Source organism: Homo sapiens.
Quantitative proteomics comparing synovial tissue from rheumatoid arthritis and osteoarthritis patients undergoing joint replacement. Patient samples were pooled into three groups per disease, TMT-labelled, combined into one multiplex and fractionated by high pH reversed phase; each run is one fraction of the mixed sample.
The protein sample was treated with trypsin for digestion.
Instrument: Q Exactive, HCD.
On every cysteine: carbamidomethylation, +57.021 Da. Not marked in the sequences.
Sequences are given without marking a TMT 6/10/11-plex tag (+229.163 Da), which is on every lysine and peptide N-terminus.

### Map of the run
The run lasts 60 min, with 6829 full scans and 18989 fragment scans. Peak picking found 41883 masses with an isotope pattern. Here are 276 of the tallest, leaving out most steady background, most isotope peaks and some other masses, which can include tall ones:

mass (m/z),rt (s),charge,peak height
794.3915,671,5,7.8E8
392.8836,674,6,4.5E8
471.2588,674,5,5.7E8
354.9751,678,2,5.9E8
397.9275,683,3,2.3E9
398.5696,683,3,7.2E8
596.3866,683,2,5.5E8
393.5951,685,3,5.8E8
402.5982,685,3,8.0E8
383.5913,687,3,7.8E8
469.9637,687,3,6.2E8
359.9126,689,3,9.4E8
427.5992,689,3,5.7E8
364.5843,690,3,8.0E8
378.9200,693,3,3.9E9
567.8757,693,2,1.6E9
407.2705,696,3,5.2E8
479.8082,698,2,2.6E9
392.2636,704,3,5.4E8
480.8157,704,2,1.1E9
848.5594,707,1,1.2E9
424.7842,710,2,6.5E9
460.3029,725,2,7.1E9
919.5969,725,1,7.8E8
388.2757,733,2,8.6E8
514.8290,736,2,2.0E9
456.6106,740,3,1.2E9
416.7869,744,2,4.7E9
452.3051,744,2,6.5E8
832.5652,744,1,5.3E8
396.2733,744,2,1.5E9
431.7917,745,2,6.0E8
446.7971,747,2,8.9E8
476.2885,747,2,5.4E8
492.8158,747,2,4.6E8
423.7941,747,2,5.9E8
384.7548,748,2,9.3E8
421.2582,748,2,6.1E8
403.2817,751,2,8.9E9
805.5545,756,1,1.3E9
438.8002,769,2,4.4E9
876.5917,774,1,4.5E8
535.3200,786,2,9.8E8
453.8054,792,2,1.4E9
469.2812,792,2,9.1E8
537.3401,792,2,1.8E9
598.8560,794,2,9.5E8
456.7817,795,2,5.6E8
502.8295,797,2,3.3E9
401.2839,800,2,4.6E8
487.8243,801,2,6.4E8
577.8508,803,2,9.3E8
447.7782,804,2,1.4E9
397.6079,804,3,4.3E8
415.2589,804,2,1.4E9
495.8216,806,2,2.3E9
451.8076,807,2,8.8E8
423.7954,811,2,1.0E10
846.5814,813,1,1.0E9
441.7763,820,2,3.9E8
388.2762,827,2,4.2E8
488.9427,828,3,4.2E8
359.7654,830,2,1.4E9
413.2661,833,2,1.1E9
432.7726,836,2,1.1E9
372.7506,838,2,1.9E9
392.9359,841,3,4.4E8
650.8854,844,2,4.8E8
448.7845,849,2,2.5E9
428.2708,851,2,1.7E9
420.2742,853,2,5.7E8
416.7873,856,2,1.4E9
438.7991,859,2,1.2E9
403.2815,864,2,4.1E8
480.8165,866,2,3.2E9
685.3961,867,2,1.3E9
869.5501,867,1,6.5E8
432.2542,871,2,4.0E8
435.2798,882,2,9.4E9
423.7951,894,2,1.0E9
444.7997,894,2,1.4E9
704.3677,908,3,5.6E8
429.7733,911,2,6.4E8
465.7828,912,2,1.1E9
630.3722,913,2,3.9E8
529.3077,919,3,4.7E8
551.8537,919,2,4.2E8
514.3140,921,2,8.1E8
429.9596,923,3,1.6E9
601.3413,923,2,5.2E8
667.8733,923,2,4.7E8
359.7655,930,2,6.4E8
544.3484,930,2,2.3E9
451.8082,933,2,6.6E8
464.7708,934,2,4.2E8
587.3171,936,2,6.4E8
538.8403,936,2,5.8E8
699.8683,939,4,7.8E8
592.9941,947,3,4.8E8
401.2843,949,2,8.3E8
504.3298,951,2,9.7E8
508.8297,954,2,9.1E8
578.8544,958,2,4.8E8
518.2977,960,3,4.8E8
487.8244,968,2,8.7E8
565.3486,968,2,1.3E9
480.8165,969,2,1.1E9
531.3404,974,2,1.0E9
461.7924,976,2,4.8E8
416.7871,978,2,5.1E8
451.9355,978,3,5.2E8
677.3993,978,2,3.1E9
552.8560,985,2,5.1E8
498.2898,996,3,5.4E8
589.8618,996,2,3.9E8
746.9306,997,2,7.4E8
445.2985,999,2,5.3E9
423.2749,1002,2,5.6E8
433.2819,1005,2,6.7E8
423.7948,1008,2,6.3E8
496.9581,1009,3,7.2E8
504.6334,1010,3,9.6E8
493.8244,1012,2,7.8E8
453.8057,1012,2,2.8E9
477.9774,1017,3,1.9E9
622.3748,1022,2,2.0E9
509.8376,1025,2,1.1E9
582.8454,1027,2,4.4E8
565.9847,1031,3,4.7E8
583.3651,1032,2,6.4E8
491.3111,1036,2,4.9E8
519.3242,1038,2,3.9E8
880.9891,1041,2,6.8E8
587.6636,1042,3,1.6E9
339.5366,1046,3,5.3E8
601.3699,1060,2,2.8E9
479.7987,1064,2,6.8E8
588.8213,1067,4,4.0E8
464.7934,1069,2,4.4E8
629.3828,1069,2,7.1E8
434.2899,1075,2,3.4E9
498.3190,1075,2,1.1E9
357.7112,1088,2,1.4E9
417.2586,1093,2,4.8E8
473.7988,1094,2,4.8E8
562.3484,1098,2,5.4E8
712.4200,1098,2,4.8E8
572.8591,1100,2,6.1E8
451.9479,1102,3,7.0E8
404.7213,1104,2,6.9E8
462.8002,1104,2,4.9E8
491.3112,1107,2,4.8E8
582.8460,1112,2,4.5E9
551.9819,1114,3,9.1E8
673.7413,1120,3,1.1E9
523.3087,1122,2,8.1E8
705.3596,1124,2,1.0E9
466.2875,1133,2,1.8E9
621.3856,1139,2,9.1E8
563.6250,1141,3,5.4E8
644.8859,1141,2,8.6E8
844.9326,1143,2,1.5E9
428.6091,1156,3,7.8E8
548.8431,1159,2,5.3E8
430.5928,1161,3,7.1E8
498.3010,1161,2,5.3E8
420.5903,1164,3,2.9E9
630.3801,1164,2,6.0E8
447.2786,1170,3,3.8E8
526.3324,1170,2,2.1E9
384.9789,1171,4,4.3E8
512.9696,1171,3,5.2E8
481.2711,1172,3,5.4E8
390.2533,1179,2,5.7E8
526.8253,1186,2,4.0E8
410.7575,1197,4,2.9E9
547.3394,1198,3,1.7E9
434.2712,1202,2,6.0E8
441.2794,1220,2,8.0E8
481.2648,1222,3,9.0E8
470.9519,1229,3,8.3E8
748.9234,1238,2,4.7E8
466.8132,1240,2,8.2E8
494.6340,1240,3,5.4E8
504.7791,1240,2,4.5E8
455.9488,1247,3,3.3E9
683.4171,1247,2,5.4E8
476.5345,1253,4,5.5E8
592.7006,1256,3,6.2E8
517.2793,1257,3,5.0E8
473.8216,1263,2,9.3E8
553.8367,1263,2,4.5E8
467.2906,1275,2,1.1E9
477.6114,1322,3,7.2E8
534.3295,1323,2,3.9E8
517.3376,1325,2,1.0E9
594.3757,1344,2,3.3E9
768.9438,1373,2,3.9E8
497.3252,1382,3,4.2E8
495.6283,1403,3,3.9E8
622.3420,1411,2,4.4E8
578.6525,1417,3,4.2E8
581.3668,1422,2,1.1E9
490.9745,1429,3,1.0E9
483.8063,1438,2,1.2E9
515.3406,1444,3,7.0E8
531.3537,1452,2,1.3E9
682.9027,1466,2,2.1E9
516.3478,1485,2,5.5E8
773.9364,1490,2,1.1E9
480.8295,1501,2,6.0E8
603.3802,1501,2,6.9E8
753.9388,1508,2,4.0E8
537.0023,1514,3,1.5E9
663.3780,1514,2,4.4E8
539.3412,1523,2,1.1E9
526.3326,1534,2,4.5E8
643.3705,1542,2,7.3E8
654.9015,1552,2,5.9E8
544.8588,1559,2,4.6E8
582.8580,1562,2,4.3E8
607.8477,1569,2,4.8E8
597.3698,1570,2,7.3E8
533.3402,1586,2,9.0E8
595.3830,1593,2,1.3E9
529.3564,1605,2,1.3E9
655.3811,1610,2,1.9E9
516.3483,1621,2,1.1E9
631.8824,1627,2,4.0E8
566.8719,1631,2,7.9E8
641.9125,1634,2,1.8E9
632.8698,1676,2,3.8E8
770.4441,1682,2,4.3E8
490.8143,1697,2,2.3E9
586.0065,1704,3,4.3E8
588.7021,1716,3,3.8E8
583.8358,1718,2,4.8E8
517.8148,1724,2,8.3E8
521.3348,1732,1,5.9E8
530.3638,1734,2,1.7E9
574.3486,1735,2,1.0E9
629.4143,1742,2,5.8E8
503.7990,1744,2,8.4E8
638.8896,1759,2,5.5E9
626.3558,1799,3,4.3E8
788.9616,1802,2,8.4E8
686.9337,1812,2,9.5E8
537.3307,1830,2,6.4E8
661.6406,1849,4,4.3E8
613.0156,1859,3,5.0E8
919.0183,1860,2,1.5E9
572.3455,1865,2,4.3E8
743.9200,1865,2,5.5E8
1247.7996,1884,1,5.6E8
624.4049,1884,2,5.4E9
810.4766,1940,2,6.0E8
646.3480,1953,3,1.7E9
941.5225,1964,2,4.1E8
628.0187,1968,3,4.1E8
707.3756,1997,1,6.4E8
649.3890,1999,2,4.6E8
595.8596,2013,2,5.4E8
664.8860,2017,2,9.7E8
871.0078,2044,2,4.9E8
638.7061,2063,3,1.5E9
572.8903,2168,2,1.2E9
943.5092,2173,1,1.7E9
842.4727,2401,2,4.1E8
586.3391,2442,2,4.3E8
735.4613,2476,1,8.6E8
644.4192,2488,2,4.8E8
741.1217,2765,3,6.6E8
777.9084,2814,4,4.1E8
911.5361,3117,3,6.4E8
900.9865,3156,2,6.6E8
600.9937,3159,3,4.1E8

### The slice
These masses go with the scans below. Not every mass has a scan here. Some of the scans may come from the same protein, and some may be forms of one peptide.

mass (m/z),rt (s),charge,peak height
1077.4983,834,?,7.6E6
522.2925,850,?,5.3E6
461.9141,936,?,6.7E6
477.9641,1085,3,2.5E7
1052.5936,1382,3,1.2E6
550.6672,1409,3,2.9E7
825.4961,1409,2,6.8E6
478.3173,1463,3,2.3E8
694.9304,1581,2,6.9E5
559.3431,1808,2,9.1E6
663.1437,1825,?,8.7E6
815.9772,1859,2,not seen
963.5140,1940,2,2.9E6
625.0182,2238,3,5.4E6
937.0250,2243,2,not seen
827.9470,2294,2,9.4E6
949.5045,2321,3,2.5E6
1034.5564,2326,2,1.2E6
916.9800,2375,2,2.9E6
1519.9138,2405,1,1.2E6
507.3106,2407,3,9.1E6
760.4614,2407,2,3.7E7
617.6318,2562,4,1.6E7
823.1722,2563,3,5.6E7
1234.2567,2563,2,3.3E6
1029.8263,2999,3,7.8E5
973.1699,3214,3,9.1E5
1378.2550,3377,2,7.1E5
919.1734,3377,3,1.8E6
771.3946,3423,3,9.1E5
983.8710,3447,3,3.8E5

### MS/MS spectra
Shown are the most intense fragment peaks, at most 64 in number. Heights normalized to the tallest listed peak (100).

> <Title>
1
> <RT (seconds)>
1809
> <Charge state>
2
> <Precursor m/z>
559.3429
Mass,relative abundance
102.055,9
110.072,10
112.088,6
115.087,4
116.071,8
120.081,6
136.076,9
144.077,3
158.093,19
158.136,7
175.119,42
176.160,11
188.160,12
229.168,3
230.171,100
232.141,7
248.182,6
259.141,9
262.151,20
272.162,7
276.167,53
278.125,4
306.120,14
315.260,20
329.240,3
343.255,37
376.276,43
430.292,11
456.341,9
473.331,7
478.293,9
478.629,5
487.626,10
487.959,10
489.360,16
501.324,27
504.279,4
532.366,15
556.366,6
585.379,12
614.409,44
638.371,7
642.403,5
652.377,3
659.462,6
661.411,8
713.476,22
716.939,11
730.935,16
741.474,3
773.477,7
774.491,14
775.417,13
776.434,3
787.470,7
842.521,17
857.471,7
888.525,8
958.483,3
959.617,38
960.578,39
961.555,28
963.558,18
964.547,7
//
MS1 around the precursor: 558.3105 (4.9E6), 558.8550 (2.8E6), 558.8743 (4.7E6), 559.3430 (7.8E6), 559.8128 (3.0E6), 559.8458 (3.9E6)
Call: LSALVETR
Assignment confidence: 0.99
Protein: Alpha-1-antichymotrypsin (SERPINA3, P01011)
Peak identities: immonium E at 102.055 | immonium R-NH3 at 112.088 | y1-NH3 at 158.093 | y1 at 175.119 | cleaved tag at 230.171 | y2-NH3 at 259.141 | internal SAL at 272.162 | y2 at 276.167 | a1 at 315.260 | b1 at 343.255 | a3 at 473.331 | b3 at 501.324 | y4 at 504.279 | b4 at 614.409 | b5 at 713.476 | b6 at 842.521

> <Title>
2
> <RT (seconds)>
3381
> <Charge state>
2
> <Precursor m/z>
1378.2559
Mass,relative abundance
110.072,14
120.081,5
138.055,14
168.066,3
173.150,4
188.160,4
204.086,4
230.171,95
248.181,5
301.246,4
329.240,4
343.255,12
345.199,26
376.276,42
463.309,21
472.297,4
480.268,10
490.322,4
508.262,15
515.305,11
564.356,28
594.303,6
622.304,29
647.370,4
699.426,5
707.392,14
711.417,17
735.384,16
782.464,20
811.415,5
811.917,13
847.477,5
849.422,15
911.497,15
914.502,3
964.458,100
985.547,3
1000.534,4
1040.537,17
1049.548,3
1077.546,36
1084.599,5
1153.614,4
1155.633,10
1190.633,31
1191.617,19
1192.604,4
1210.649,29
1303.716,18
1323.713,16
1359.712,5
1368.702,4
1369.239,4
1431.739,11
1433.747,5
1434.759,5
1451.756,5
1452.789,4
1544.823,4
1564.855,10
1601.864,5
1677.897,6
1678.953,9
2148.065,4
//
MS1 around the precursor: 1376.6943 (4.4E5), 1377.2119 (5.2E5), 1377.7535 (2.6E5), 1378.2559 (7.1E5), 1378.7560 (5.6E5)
Call: DYNLNDILLQLGIEEAFTSK isolated at M+1
Assignment confidence: 0.99
Protein: Alpha-1-antichymotrypsin (SERPINA3, P01011)
Peak identities: immonium F at 120.081 | cleaved tag at 230.171 | b1 at 345.199 | y1 at 376.276 | y2 at 463.309 | a2 at 480.268 | b2 at 508.262 | y3 at 564.356 | a3 at 594.303 | b3 at 622.304 | a4 at 707.392 | y4 at 711.417 | b4 at 735.384 | y5 at 782.464 | b5 at 849.422 | y6 at 911.497 | b6 at 964.458 | y7 at 1040.537 | a7 at 1049.548 | b7 at 1077.546 | y8 at 1153.614 | b8 at 1190.633 | y9 at 1210.649 | b9 at 1303.716 | y10 at 1323.713 | p-NH3 2+ at 1369.239 | y11-NH3 at 1434.759 | b11 at 1544.823 | y12 at 1564.855 | b12 at 1601.864

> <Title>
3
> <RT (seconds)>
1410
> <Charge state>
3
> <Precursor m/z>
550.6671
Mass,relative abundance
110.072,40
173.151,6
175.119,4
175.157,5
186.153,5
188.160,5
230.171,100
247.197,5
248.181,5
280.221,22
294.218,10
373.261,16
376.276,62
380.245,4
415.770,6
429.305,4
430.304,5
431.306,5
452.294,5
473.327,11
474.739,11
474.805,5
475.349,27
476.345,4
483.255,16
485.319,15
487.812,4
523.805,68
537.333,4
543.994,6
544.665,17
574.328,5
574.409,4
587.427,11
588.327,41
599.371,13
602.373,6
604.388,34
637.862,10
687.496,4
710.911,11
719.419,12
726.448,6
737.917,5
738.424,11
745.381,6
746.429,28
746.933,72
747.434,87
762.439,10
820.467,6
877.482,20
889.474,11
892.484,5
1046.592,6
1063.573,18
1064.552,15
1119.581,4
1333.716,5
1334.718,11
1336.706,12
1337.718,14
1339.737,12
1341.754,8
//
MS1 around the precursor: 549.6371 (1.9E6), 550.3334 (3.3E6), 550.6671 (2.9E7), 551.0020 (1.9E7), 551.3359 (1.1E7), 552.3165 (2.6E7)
Call: KWGTDEVK
Assignment confidence: 0.99
Protein: Annexin A4 (ANXA4, P09525)
Peak identities: cleaved tag at 230.171 | b1 2+ at 294.218 | y1 at 376.276 | b3 2+ at 415.770 | y2 at 475.349 | b5 2+ at 523.805 | p-H2O 3+ at 544.665 | b1 at 587.427 | b6 2+ at 588.327 | y3 at 604.388 | b7 2+ at 637.862 | y4 at 719.419 | y5 at 820.467 | y6 at 877.482 | b5 at 1046.592 | y7 at 1063.573

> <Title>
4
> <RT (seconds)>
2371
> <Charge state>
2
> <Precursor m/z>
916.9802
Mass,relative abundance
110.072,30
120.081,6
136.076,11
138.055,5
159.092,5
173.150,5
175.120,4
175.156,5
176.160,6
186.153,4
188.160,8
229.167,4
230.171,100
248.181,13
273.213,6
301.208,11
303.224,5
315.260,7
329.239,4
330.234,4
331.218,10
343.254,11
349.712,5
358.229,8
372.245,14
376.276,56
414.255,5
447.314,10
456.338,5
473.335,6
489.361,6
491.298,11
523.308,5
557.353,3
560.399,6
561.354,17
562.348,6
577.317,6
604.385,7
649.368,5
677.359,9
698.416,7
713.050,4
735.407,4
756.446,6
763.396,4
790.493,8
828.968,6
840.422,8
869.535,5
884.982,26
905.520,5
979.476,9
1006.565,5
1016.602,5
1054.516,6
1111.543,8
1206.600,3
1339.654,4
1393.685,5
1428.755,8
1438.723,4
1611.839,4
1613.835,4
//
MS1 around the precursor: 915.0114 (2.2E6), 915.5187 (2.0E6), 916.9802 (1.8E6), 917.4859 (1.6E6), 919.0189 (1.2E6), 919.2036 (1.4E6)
Call: TM[Oxidation]YWTDSVLDK
Assignment confidence: 0.98
Protein: Nidogen-2 (NID2, Q14112)
Peak identities: immonium Y at 136.076 | immonium W at 159.092 | cleaved tag at 230.171 | a1 at 303.224 | b1 at 331.218 | y1 at 376.276 | b2-CH4SO at 414.255 | y2 at 491.298 | b3-CH4SO at 577.317 | y3 at 604.385 | b4-CH4SO at 763.396 | y5 at 790.493 | p-CH4SO 2+ at 884.982 | y6 at 905.520 | b6-CH4SO at 979.476 | y7 at 1006.565 | b10-CH4SO at 1393.685

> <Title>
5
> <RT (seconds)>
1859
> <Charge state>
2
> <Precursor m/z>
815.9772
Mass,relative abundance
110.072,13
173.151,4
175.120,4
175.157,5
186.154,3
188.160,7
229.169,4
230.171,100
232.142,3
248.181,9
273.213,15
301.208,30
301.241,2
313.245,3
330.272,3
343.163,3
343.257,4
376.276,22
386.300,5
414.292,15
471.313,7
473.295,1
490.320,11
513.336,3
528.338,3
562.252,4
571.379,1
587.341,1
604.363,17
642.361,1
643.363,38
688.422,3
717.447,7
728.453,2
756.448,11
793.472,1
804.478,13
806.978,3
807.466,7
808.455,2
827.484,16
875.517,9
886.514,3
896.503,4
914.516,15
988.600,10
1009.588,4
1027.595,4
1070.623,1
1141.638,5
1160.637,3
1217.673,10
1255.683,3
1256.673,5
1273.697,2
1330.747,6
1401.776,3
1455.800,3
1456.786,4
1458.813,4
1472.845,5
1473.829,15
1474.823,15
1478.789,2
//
Call: ALGGDLASINNK
Assignment confidence: 0.90
Protein: Macrophage mannose receptor 1 (MRC1, P22897)
Peak identities: cleaved tag at 230.171 | a1 at 273.213 | b1 at 301.208 | internal LGGD at 343.163 | y1 at 376.276 | a2 at 386.300 | b2 at 414.292 | b3 at 471.313 | y2-NH3 at 473.295 | y2 at 490.320 | b4 at 528.338 | y3-NH3 at 587.341 | y3 at 604.363 | b5 at 643.363 | y4 at 717.447 | a6 at 728.453 | b6 at 756.448 | y5 at 804.478 | p-H2O 2+ at 806.978 | p-NH3 2+ at 807.466 | b7 at 827.484 | y6 at 875.517 | b8-H2O at 896.503 | b8 at 914.516 | y7 at 988.600 | b9-H2O at 1009.588 | b9 at 1027.595 | b10 at 1141.638 | y10 at 1217.673 | b11 at 1255.683 | y11 at 1330.747

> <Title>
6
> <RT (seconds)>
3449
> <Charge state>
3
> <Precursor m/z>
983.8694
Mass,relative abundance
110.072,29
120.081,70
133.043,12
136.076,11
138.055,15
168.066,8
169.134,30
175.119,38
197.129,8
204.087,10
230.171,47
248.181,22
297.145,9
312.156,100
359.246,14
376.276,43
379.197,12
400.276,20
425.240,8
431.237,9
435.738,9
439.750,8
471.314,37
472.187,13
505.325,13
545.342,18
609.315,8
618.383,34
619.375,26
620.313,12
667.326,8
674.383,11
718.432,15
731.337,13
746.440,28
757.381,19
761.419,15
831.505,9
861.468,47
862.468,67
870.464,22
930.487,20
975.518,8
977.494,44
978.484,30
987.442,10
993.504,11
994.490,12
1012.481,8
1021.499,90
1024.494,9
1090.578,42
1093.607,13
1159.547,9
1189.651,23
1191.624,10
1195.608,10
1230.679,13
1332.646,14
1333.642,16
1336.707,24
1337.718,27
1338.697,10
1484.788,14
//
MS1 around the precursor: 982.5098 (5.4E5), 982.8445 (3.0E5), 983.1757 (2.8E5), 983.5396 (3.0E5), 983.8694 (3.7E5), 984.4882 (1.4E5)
Call: NFEHLIPDAPELIHDFLVNEK isolated at M+1
Assignment confidence: 0.99
Protein: Coatomer subunit beta (COPB1, P53618)
Peak identities: immonium H at 110.072 | immonium F at 120.081 | cleaved tag at 230.171 | y1-NH3 at 359.246 | y1 at 376.276 | b4 2+ at 379.197 | b5 2+ at 435.738 | y2 at 505.325 | b3 at 620.313 | y4 at 718.432 | b4 at 757.381 | y5 at 831.505 | b5 at 870.464 | b15-NH3 2+ at 977.494 | y7 at 1093.607 | b8 at 1195.608 | y8 at 1230.679

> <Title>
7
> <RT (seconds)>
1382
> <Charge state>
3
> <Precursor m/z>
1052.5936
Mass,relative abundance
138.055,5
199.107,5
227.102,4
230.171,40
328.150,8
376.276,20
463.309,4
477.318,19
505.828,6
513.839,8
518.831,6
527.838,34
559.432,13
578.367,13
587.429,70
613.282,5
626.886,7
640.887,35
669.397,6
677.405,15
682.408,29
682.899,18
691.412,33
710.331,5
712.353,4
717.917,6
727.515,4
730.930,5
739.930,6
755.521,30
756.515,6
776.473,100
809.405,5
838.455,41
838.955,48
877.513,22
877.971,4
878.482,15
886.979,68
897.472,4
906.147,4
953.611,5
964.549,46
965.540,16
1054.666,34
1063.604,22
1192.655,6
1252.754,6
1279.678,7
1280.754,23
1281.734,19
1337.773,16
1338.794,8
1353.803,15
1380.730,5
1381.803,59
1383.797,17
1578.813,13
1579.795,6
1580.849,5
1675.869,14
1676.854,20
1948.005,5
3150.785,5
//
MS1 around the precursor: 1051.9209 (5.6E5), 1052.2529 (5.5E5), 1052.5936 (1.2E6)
Call: no peptide assigned

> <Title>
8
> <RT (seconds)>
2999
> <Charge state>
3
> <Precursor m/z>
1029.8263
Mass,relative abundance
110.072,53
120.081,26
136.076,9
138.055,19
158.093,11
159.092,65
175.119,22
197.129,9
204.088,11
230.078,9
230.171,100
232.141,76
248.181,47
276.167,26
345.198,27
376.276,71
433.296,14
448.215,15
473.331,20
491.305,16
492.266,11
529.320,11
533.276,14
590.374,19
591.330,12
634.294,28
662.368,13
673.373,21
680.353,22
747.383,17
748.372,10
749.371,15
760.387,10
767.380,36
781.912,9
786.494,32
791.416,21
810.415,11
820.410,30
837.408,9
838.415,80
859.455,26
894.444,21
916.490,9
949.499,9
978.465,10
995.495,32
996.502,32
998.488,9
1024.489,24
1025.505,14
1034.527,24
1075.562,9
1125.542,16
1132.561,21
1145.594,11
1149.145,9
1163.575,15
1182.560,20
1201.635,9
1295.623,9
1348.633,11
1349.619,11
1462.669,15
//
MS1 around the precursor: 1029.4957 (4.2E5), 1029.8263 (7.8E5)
Call: DSTFSAWTGLNDVNSEHTFLWTDGR isolated at M+2
Assignment confidence: 0.98
Protein: Macrophage mannose receptor 1 (MRC1, P22897)
Peak identities: immonium H at 110.072 | immonium F at 120.081 | y1-NH3 at 158.093 | immonium W at 159.092 | y1 at 175.119 | internal ND at 230.078 | cleaved tag at 230.171 | y2 at 232.141 | b1 at 345.198 | y4 at 448.215 | b3 at 533.276 | y5 at 634.294 | b4 at 680.353 | y6 at 747.383 | b5-H2O at 749.371 | b5 at 767.380 | a6 at 810.415 | b6-H2O at 820.410 | b6 at 838.415 | y7 at 894.444 | y8-NH3 at 978.465 | y8 at 995.495 | a7 at 996.502 | b7 at 1024.489 | b8 at 1125.542 | y9 at 1132.561 | b9 at 1182.560 | y11 at 1348.633 | y12 at 1462.669

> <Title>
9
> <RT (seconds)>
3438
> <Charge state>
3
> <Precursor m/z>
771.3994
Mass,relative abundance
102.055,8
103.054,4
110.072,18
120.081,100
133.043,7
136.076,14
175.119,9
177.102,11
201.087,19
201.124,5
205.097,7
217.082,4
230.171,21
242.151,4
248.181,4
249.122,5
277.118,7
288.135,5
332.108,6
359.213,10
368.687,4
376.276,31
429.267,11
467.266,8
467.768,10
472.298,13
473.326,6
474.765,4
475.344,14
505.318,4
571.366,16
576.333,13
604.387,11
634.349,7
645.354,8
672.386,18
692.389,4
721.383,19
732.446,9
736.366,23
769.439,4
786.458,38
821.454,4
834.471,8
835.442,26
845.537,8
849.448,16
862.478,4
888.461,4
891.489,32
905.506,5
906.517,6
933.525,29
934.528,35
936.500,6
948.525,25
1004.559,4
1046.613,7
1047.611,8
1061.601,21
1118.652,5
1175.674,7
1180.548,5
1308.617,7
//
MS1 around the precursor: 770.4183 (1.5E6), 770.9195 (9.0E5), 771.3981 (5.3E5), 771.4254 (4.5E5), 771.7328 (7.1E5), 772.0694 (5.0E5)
Call: AGAFCLSEDAGLGISSTASLR
Assignment confidence: 0.99
Protein: Alpha-2-macroglobulin (A2M, P01023) (or a close relative)
Peak identities: immonium E at 102.055 | immonium F at 120.081 | immonium C(cam) at 133.043 | y1 at 175.119 | cleaved tag at 230.171 | internal AGL at 242.151 | internal SED at 332.108 | b3 at 429.267 | b4 at 576.333 | y6 at 634.349 | y7 at 721.383 | b5 at 736.366 | a6 at 821.454 | y8 at 834.471 | b6 at 849.448 | y9 at 891.489 | y10 at 1004.559 | y11 at 1061.601 | b9 at 1180.548 | b11 at 1308.617

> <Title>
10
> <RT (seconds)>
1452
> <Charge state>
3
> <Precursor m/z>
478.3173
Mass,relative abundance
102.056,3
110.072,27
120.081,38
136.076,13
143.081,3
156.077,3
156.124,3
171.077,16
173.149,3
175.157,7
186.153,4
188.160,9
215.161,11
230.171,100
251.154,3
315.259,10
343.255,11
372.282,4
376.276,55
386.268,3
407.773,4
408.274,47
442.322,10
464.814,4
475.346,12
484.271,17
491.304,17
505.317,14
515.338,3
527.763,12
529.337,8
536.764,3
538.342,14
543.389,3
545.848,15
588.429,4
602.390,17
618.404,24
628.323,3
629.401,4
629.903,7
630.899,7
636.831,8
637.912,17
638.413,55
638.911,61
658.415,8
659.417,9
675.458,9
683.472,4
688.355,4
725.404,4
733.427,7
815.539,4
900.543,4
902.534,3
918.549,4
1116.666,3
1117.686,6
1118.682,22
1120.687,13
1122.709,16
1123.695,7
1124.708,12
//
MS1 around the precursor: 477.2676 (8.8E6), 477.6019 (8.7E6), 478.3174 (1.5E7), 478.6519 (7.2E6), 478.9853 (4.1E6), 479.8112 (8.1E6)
Call: LLM[Oxidation]VILEK
Assignment confidence: 0.75
Protein: Fanconi anemia group D2 protein (FANCD2, Q9BXW9), if the peptide is right
Peak identities: immonium E at 102.056 | cleaved tag at 230.171 | a1 at 315.259 | b1 at 343.255 | y1 at 376.276 | y2 at 505.317 | y7 2+ at 545.848 | y3 at 618.404 | b5 at 815.539

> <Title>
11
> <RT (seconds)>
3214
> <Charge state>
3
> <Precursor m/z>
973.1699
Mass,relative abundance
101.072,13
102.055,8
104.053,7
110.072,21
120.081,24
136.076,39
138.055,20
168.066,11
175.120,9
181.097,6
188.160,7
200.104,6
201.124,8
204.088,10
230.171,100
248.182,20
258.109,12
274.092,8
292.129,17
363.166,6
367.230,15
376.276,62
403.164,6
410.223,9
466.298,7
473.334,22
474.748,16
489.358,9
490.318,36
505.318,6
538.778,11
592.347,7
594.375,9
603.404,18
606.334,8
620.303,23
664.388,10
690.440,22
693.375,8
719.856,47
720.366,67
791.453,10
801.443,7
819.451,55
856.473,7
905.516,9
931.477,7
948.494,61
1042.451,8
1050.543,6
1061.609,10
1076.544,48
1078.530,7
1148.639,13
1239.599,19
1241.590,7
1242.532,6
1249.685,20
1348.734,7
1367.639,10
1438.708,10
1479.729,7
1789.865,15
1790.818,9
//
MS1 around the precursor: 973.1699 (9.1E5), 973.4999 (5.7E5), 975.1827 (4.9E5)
Call: TSTSNVEQYQAMVTSLEESLNK
Assignment confidence: 0.99
Protein: Nucleoprotein TPR (TPR, P12270)
Peak identities: immonium Q at 101.072 | immonium E at 102.055 | immonium M at 104.053 | immonium Y at 136.076 | internal QA at 200.104 | internal VT at 201.124 | cleaved tag at 230.171 | internal EQ at 258.109 | internal QY at 292.129 | internal YQA at 363.166 | y1 at 376.276 | y2 at 490.318 | y3 at 603.404 | b4 at 606.334 | y4 at 690.440 | b5 at 720.366 | b6-H2O at 801.443 | b6 at 819.451 | y6-NH3 at 931.477 | b7 at 948.494 | y7 at 1061.609 | b8 at 1076.544 | y8 at 1148.639 | b9 at 1239.599 | y9 at 1249.685 | y10 at 1348.734 | b10 at 1367.639 | b11 at 1438.708

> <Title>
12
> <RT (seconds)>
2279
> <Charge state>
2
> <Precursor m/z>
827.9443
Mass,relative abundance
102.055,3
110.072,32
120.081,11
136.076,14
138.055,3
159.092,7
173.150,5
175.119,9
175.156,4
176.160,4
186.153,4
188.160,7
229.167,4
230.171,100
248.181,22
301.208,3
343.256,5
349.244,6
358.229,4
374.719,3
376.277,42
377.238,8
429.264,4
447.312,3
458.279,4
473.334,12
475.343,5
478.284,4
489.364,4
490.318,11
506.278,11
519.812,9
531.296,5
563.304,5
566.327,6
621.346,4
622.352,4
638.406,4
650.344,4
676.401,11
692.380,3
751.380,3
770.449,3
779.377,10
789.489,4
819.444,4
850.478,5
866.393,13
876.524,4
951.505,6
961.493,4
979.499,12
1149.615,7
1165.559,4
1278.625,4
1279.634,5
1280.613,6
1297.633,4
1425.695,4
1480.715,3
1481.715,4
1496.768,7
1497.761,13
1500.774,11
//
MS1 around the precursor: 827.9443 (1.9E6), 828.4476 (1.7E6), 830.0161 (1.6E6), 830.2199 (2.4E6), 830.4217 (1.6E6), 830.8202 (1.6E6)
Call: FEGSESLWNK
Assignment confidence: 0.99
Protein: Macrophage mannose receptor 1 (MRC1, P22897)
Peak identities: immonium E at 102.055 | immonium F at 120.081 | immonium W at 159.092 | cleaved tag at 230.171 | a1 at 349.244 | y1 at 376.277 | b1 at 377.238 | a2 at 478.284 | y2 at 490.318 | b2 at 506.278 | b3 at 563.304 | b4 at 650.344 | y3 at 676.401 | a5 at 751.380 | b5 at 779.377 | y4 at 789.489 | p-NH3 2+ at 819.444 | b6 at 866.393 | y5 at 876.524 | a7 at 951.505 | b7-H2O at 961.493 | b7 at 979.499 | y8 at 1149.615 | b8 at 1165.559 | b9 at 1279.634

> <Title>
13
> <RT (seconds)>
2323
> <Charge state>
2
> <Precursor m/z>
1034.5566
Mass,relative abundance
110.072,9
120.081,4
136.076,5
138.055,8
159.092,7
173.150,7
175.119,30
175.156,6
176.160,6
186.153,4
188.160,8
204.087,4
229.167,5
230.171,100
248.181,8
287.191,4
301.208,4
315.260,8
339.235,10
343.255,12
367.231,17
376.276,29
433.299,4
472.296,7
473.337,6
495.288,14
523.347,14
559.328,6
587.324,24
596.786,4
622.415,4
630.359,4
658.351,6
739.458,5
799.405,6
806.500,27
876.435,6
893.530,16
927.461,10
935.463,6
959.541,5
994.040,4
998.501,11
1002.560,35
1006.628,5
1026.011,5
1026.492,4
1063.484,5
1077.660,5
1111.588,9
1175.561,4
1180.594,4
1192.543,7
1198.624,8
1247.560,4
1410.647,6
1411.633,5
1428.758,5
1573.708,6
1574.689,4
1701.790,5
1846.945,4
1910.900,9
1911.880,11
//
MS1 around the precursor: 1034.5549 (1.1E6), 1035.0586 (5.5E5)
Call: LEDM[Oxidation]EQALSPSVFK
Assignment confidence: 0.99
Protein: Plasma protease C1 inhibitor (SERPING1, P05155)
Peak identities: immonium F at 120.081 | cleaved tag at 230.171 | a1 at 315.260 | b1 at 343.255 | y1 at 376.276 | b2 at 472.296 | y2 at 523.347 | a3 at 559.328 | b3 at 587.324 | y3 at 622.415 | b5-CH4SO at 799.405 | y5 at 806.500 | y6 at 893.530 | b6-CH4SO at 927.461 | b7-CH4SO at 998.501 | p-CH4SO 2+ at 1002.560 | y8 at 1077.660 | b8-CH4SO at 1111.588 | b9-CH4SO at 1198.624

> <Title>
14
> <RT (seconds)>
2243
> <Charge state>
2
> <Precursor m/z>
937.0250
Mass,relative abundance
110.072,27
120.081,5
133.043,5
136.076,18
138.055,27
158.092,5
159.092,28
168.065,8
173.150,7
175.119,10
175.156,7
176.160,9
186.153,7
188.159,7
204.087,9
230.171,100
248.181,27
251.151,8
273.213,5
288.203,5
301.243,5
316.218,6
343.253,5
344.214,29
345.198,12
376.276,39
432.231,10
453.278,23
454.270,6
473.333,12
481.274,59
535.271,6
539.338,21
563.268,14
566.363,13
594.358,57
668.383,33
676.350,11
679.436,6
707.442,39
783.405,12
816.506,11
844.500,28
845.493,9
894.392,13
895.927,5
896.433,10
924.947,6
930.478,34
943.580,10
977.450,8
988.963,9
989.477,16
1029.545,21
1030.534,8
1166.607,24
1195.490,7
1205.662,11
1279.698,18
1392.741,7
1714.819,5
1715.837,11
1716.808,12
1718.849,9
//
Call: NHLLHVFDEYK
Assignment confidence: 0.99
Protein: Annexin A4 (ANXA4, P09525)
Peak identities: immonium H at 110.072 | immonium F at 120.081 | immonium Y at 136.076 | cleaved tag at 230.171 | internal HL at 251.151 | a1 at 316.218 | b1 at 344.214 | y1 at 376.276 | a2 at 453.278 | b2 at 481.274 | y2 at 539.338 | a3 at 566.363 | b3 at 594.358 | y3 at 668.383 | b4 at 707.442 | y4 at 783.405 | a5 at 816.506 | b5 at 844.500 | y5 at 930.478 | y6 at 1029.545 | y7 at 1166.607 | b8 at 1205.662 | y8 at 1279.698

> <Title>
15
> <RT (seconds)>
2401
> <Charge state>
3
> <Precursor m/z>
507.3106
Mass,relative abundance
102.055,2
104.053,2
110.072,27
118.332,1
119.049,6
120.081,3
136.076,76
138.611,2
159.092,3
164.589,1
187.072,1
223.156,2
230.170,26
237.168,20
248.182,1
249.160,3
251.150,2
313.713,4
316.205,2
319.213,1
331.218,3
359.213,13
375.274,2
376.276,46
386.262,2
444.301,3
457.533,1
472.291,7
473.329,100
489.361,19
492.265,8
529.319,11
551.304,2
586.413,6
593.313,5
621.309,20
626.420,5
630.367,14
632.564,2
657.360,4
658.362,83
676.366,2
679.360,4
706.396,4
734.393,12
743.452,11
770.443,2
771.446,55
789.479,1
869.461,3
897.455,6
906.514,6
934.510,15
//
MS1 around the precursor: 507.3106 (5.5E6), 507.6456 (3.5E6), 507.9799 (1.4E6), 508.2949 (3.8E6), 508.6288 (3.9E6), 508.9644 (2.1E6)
Call: EIGELYLPK
Assignment confidence: 0.99
Protein: Alpha-1-antichymotrypsin (SERPINA3, P01011)
Peak identities: immonium E at 102.055 | immonium Y at 136.076 | internal GE at 187.072 | cleaved tag at 230.170 | y2 2+ at 237.168 | a1 at 331.218 | b1 at 359.213 | y1 at 376.276 | a2 at 444.301 | y2 at 473.329 | b3 at 529.319 | y3 at 586.413 | a4 at 630.367 | b4 at 658.362 | a5 at 743.452 | b5 at 771.446 | a6 at 906.514 | b6 at 934.510
Likely also present: FDELYHLK, 3+, precursor 508.29. Ions: y2 at 489.361 | b2 at 492.265 | b3 at 621.309 | y3 at 626.420 | b4 at 734.393 | y4 at 789.479 | b5 at 897.455

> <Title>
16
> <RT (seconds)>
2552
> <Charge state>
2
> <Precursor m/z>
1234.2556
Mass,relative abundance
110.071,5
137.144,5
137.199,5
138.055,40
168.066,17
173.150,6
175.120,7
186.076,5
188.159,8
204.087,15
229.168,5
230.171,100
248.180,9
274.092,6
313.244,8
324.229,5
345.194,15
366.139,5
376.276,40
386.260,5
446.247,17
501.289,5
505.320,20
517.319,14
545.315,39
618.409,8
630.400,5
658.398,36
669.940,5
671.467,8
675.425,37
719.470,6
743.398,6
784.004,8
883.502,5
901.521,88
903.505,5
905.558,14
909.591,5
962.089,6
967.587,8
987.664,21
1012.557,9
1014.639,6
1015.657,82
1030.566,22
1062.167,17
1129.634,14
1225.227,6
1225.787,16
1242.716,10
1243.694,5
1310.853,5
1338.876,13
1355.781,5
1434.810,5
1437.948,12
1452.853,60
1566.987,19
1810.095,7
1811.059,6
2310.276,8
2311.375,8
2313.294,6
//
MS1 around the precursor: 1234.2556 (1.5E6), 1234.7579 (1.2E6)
Call: DTVIKPLLVEPEGLEK
Assignment confidence: 0.99
Protein: Alpha-2-macroglobulin (A2M, P01023)
Peak identities: cleaved tag at 230.171 | internal PLL at 324.229 | b1 at 345.194 | y1 at 376.276 | b2 at 446.247 | y2 at 505.320 | a3 at 517.319 | b3 at 545.315 | y3 at 618.409 | a4 at 630.400 | b4 at 658.398 | b8 2+ at 669.940 | internal TVIK at 671.467 | y4 at 675.425 | b9 2+ at 719.470 | b10 2+ at 784.004 | y6-H2O at 883.502 | y6 at 901.521 | y12 2+ at 905.558 | a5 at 987.664 | y7-H2O at 1012.557 | b5 at 1015.657 | y7 at 1030.566 | y15 2+ at 1062.167 | y8 at 1129.634 | b7 at 1225.787 | y9 at 1242.716 | b8 at 1338.876 | b9 at 1437.948 | y11 at 1452.853 | b10 at 1566.987 | y12 at 1810.095

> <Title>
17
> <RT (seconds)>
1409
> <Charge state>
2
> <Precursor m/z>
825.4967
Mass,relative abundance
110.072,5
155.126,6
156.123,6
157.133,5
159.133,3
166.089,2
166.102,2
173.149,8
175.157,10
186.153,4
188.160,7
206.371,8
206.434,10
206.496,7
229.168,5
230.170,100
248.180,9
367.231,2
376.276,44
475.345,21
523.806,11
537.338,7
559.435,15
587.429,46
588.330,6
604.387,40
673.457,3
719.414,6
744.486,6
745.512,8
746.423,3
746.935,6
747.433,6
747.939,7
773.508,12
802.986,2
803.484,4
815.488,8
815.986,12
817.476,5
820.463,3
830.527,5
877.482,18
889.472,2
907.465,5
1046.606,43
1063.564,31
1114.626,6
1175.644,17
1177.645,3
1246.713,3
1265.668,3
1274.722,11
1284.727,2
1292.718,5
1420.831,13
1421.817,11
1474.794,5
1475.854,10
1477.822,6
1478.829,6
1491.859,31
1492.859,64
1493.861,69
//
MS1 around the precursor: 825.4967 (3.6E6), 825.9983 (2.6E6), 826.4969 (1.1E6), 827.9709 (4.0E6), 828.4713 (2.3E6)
The same neutral mass as scan 3, in a different charge state and at about the same time. Recurring here: that scan's b6 2+, y1, y2, y3, y4, y5, y6 and y7.
Call: KWGTDEVK
Assignment confidence: 0.99
Protein: Annexin A4 (ANXA4, P09525)
Peak identities: cleaved tag at 230.170 | y1 at 376.276 | y2 at 475.345 | b5 2+ at 523.806 | a1 at 559.435 | b1 at 587.429 | b6 2+ at 588.330 | y3 at 604.387 | y4 at 719.414 | a2 at 745.512 | b2 at 773.508 | y5 at 820.463 | b3 at 830.527 | y6 at 877.482 | b5 at 1046.606 | y7 at 1063.564 | b6 at 1175.644 | a7 at 1246.713 | b7 at 1274.722

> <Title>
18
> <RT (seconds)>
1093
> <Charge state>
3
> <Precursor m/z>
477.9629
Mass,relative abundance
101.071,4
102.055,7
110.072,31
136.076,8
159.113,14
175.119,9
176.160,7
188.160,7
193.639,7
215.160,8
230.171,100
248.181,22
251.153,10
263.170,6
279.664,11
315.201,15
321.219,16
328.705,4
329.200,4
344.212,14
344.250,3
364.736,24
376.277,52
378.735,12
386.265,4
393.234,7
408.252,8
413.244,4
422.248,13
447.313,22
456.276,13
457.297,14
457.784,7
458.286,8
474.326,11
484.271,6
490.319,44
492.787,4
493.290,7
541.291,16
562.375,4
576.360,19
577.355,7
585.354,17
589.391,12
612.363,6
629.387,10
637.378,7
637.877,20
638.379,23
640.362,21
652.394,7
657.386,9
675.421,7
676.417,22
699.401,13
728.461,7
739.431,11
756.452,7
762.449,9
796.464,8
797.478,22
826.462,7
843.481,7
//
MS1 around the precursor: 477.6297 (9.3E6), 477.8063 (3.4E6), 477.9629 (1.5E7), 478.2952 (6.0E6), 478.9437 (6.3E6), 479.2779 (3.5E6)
Call: RDGVVSVNK
Assignment confidence: 0.99
Protein: Nidogen-2 (NID2, Q14112)
Peak identities: b1 2+ at 193.639 | cleaved tag at 230.171 | b2 2+ at 251.153 | b3 2+ at 279.664 | b4 2+ at 329.200 | y1 at 376.277 | b5 2+ at 378.735 | b1 at 386.265 | b6-H2O 2+ at 413.244 | b6 2+ at 422.248 | y7-NH3 2+ at 457.784 | b2-NH3 at 484.271 | y2 at 490.319 | b3-NH3 at 541.291 | y3 at 589.391 | b4-NH3 at 640.362 | b4 at 657.386 | y4 at 676.417 | a5 at 728.461 | b5-NH3 at 739.431 | b5 at 756.452 | b6-NH3 at 826.462 | b6 at 843.481

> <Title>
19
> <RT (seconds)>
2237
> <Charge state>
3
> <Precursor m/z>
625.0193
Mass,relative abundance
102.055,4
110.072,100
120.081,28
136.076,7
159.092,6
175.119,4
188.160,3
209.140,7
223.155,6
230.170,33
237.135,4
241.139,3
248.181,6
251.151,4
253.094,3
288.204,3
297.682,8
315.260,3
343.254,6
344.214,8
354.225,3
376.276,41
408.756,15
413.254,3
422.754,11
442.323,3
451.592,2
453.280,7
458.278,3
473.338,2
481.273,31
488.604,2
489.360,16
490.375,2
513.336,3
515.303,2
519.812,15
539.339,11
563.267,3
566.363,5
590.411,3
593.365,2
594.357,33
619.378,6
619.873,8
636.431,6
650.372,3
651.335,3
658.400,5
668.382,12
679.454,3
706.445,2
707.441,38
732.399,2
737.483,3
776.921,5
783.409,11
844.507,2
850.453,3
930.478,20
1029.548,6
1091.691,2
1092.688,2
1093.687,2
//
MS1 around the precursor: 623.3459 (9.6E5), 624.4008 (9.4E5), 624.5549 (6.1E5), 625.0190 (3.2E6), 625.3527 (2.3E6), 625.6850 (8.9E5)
The same neutral mass as scan 14, at another charge and at about the same time. Shared peaks include that scan's b4, b5, y1, y2, y3, y4, y5 and y6.
Call: NHLLHVFDEYK
Assignment confidence: 0.99
Protein: Annexin A4 (ANXA4, P09525)
Peak identities: immonium E at 102.055 | immonium H at 110.072 | immonium F at 120.081 | immonium Y at 136.076 | internal HV-CO at 209.140 | internal HL-CO at 223.155 | cleaved tag at 230.170 | internal HV at 237.135 | b2 2+ at 241.139 | internal HL at 251.151 | b3 2+ at 297.682 | b1 at 344.214 | b4 2+ at 354.225 | y1 at 376.276 | b5 2+ at 422.754 | a2 at 453.280 | b2 at 481.273 | y2 at 539.339 | a3 at 566.363 | b3 at 594.357 | y3-H2O at 650.372 | y3 at 668.382 | b4 at 707.441 | y4 at 783.409 | b5 at 844.507 | y5 at 930.478 | y6 at 1029.548

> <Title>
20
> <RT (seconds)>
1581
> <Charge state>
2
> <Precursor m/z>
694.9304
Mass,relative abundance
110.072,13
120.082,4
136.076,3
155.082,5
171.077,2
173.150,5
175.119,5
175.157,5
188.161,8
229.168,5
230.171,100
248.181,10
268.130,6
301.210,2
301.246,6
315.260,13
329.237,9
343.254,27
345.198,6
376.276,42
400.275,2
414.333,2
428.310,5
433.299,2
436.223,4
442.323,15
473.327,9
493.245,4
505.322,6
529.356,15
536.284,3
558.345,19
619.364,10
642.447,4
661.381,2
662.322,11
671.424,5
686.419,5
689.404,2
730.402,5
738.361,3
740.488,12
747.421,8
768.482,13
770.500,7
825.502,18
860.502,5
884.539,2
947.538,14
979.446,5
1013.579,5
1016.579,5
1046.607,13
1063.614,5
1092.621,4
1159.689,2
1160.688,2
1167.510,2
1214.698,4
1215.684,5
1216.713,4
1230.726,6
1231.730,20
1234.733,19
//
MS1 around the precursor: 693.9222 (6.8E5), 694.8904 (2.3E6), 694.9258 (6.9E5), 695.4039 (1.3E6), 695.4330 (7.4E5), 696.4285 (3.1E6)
Call: LVSIQNEK
Assignment confidence: 0.99
Protein: Macrophage mannose receptor 1 (MRC1, P22897)
Peak identities: cleaved tag at 230.171 | a1 at 315.260 | b1 at 343.254 | y1 at 376.276 | a2 at 414.333 | b2 at 442.323 | y2 at 505.322 | b3 at 529.356 | y3 at 619.364 | b4 at 642.447 | p-NH3 2+ at 686.419 | y4-NH3 at 730.402 | y4 at 747.421 | b5 at 770.500 | y5 at 860.502 | b6 at 884.539 | y6 at 947.538 | b7 at 1013.579 | y7 at 1046.607

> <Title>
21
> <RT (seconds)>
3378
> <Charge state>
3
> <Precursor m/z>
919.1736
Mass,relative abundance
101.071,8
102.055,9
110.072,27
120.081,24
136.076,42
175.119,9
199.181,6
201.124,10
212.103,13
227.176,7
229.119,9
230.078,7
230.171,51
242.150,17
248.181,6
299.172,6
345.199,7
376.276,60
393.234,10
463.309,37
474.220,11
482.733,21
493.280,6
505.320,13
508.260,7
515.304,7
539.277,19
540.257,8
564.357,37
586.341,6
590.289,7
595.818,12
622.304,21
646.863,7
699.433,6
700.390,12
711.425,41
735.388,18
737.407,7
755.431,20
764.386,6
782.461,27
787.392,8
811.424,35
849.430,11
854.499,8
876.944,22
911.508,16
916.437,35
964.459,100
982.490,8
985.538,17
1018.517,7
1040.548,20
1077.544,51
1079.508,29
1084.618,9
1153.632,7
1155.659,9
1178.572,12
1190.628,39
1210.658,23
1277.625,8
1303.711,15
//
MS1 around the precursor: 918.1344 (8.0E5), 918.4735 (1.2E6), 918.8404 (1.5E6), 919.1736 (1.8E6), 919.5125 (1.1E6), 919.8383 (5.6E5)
Call: DYNLNDILLQLGIEEAFTSK isolated at M+1
Assignment confidence: 0.99
Protein: Alpha-1-antichymotrypsin (SERPINA3, P01011)
Peak identities: immonium Q at 101.071 | immonium E at 102.055 | immonium F at 120.081 | immonium Y at 136.076 | internal IL-CO at 199.181 | internal DI-CO at 201.124 | internal IL at 227.176 | internal DI at 229.119 | internal ND at 230.078 | cleaved tag at 230.171 | internal LQ at 242.150 | internal QLG at 299.172 | b1 at 345.199 | y1 at 376.276 | y2 at 463.309 | b2 at 508.260 | y3 at 564.357 | b3 at 622.304 | y4 at 711.425 | b4 at 735.388 | y5 at 782.461 | b5 at 849.430 | y6 at 911.508 | b6 at 964.459 | y7 at 1040.548 | b7 at 1077.544 | y8 at 1153.632 | b8 at 1190.628 | y9 at 1210.658 | b9 at 1303.711

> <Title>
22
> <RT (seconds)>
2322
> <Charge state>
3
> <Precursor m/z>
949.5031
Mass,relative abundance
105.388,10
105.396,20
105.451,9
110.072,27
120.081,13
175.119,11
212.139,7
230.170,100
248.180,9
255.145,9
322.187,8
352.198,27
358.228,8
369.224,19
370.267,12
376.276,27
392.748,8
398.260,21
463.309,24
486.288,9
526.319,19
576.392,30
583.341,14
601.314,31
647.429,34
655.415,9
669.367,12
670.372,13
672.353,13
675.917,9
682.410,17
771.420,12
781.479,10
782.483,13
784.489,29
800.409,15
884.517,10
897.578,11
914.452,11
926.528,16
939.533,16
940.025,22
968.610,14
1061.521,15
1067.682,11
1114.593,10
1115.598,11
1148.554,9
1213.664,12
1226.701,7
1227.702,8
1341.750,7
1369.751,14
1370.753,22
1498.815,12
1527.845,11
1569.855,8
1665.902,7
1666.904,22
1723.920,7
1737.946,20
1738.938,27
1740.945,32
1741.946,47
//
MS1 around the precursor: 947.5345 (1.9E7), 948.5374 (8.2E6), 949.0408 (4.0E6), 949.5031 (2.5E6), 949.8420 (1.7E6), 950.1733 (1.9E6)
Call: QQN[Deamidated]AQGGFSSTQDTVVALHALSK
Assignment confidence: 0.99
Protein: Alpha-2-macroglobulin (A2M, P01023)
Peak identities: immonium H at 110.072 | immonium F at 120.081 | cleaved tag at 230.170 | internal ALH at 322.187 | b1 at 358.228 | y1 at 376.276 | y5 2+ at 392.748 | y2 at 463.309 | b2 at 486.288 | y3 at 576.392 | b3 at 601.314 | y4 at 647.429 | b4 at 672.353 | y5 at 784.489 | b5 at 800.409 | y6 at 897.578 | b7 at 914.452 | y7 at 968.610 | b8 at 1061.521 | y8 at 1067.682 | y20-H2O 2+ at 1114.593 | b9 at 1148.554

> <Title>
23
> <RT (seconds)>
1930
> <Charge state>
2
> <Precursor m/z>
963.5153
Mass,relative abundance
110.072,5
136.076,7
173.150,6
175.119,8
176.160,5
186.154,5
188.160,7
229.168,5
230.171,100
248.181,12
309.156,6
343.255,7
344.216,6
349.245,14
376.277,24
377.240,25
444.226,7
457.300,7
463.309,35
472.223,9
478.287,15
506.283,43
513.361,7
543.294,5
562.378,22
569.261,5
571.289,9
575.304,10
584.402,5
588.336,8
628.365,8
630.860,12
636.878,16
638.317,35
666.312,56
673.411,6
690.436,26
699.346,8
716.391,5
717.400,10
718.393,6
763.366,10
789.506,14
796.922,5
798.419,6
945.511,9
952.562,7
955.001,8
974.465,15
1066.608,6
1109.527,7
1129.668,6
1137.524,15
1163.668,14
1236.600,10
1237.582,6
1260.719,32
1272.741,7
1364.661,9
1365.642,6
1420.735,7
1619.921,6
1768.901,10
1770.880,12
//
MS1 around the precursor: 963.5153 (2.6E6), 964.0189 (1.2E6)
Call: FECPPNYVQVSK
Assignment confidence: 0.99
Protein: Fibulin-2 (FBLN2, P98095)
Peak identities: immonium Y at 136.076 | cleaved tag at 230.171 | internal PPN at 309.156 | a1 at 349.245 | y1 at 376.277 | b1 at 377.240 | y2 at 463.309 | internal PPNY at 472.223 | a2 at 478.287 | b2 at 506.283 | y3 at 562.378 | internal PPNYV at 571.289 | y9 2+ at 630.860 | a3 at 638.317 | b3 at 666.312 | y4-NH3 at 673.411 | y4 at 690.436 | internal PPNYVQ at 699.346 | b4 at 763.366 | y5 at 789.506 | y6 at 952.562 | p-NH3 2+ at 955.001 | b6 at 974.465 | y7 at 1066.608 | a7 at 1109.527 | b7 at 1137.524 | y8 at 1163.668 | b8 at 1236.600 | y9 at 1260.719 | b9 at 1364.661 | y10 at 1420.735

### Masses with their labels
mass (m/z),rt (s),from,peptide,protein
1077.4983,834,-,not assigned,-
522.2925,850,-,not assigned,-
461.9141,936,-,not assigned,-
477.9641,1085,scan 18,RDGVVSVNK,NID2
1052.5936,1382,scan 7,not assigned,-
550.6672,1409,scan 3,KWGTDEVK,ANXA4
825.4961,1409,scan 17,KWGTDEVK,ANXA4
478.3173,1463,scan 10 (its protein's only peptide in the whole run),LLM[Oxidation]VILEK (uncertain),"FANCD2, if the peptide is right (rests on one peptide)"
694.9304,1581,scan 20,LVSIQNEK,MRC1
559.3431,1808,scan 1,LSALVETR,SERPINA3
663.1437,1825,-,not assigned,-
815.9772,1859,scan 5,ALGGDLASINNK,MRC1
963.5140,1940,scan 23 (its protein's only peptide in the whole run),FECPPNYVQVSK,FBLN2 (rests on one peptide)
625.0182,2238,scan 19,NHLLHVFDEYK,ANXA4
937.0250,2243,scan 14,NHLLHVFDEYK,ANXA4
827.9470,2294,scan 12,FEGSESLWNK,MRC1
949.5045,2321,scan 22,QQN[Deamidated]AQGGFSSTQDTVVALHALSK,A2M
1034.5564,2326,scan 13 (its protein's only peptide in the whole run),LEDM[Oxidation]EQALSPSVFK,SERPING1 (rests on one peptide)
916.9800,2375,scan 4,TM[Oxidation]YWTDSVLDK,NID2
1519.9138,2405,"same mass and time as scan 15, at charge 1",EIGELYLPK,SERPINA3
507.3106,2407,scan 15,EIGELYLPK,SERPINA3
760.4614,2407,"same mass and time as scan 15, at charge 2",EIGELYLPK,SERPINA3
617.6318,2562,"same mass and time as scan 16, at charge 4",DTVIKPLLVEPEGLEK,A2M
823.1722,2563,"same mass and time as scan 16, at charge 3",DTVIKPLLVEPEGLEK,A2M
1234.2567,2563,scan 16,DTVIKPLLVEPEGLEK,A2M
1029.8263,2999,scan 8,DSTFSAWTGLNDVNSEHTFLWTDGR isolated at M+2,MRC1
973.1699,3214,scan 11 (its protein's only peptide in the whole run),TSTSNVEQYQAMVTSLEESLNK,TPR (rests on one peptide)
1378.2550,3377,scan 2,DYNLNDILLQLGIEEAFTSK isolated at M+1,SERPINA3
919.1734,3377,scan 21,DYNLNDILLQLGIEEAFTSK isolated at M+1,SERPINA3
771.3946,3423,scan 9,AGAFCLSEDAGLGISSTASLR,A2M (or a close relative)
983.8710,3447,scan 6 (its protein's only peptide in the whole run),NFEHLIPDAPELIHDFLVNEK isolated at M+1,COPB1 (rests on one peptide)

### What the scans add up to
- Scans 1, 2, 15 and 21: 3 peptides of Alpha-1-antichymotrypsin (SERPINA3, P01011). These scans cover residues 307-315, 321-340 and 383-390 of its 423 residues.
- Scans 3, 14, 17 and 19: 2 peptides of Annexin A4 (ANXA4, P09525). These scans cover residues 185-192 and 203-213 of its 319 residues.
- Scans 4 and 18: 2 peptides of Nidogen-2 (NID2, Q14112). These scans cover residues 1199-1209 and 1335-1343 of its 1375 residues.
- Scans 5, 8, 12 and 20: 4 peptides of Macrophage mannose receptor 1 (MRC1, P22897). These scans cover residues 213-222, 682-693, 984-991 and 1002-1026 of its 1456 residues.
- Scans 9, 16 and 22: 3 peptides of Alpha-2-macroglobulin (A2M, P01023). These scans cover residues 767-787, 897-912 and 1241-1263 of its 1474 residues. 1 of the peptides could also come from a close relative.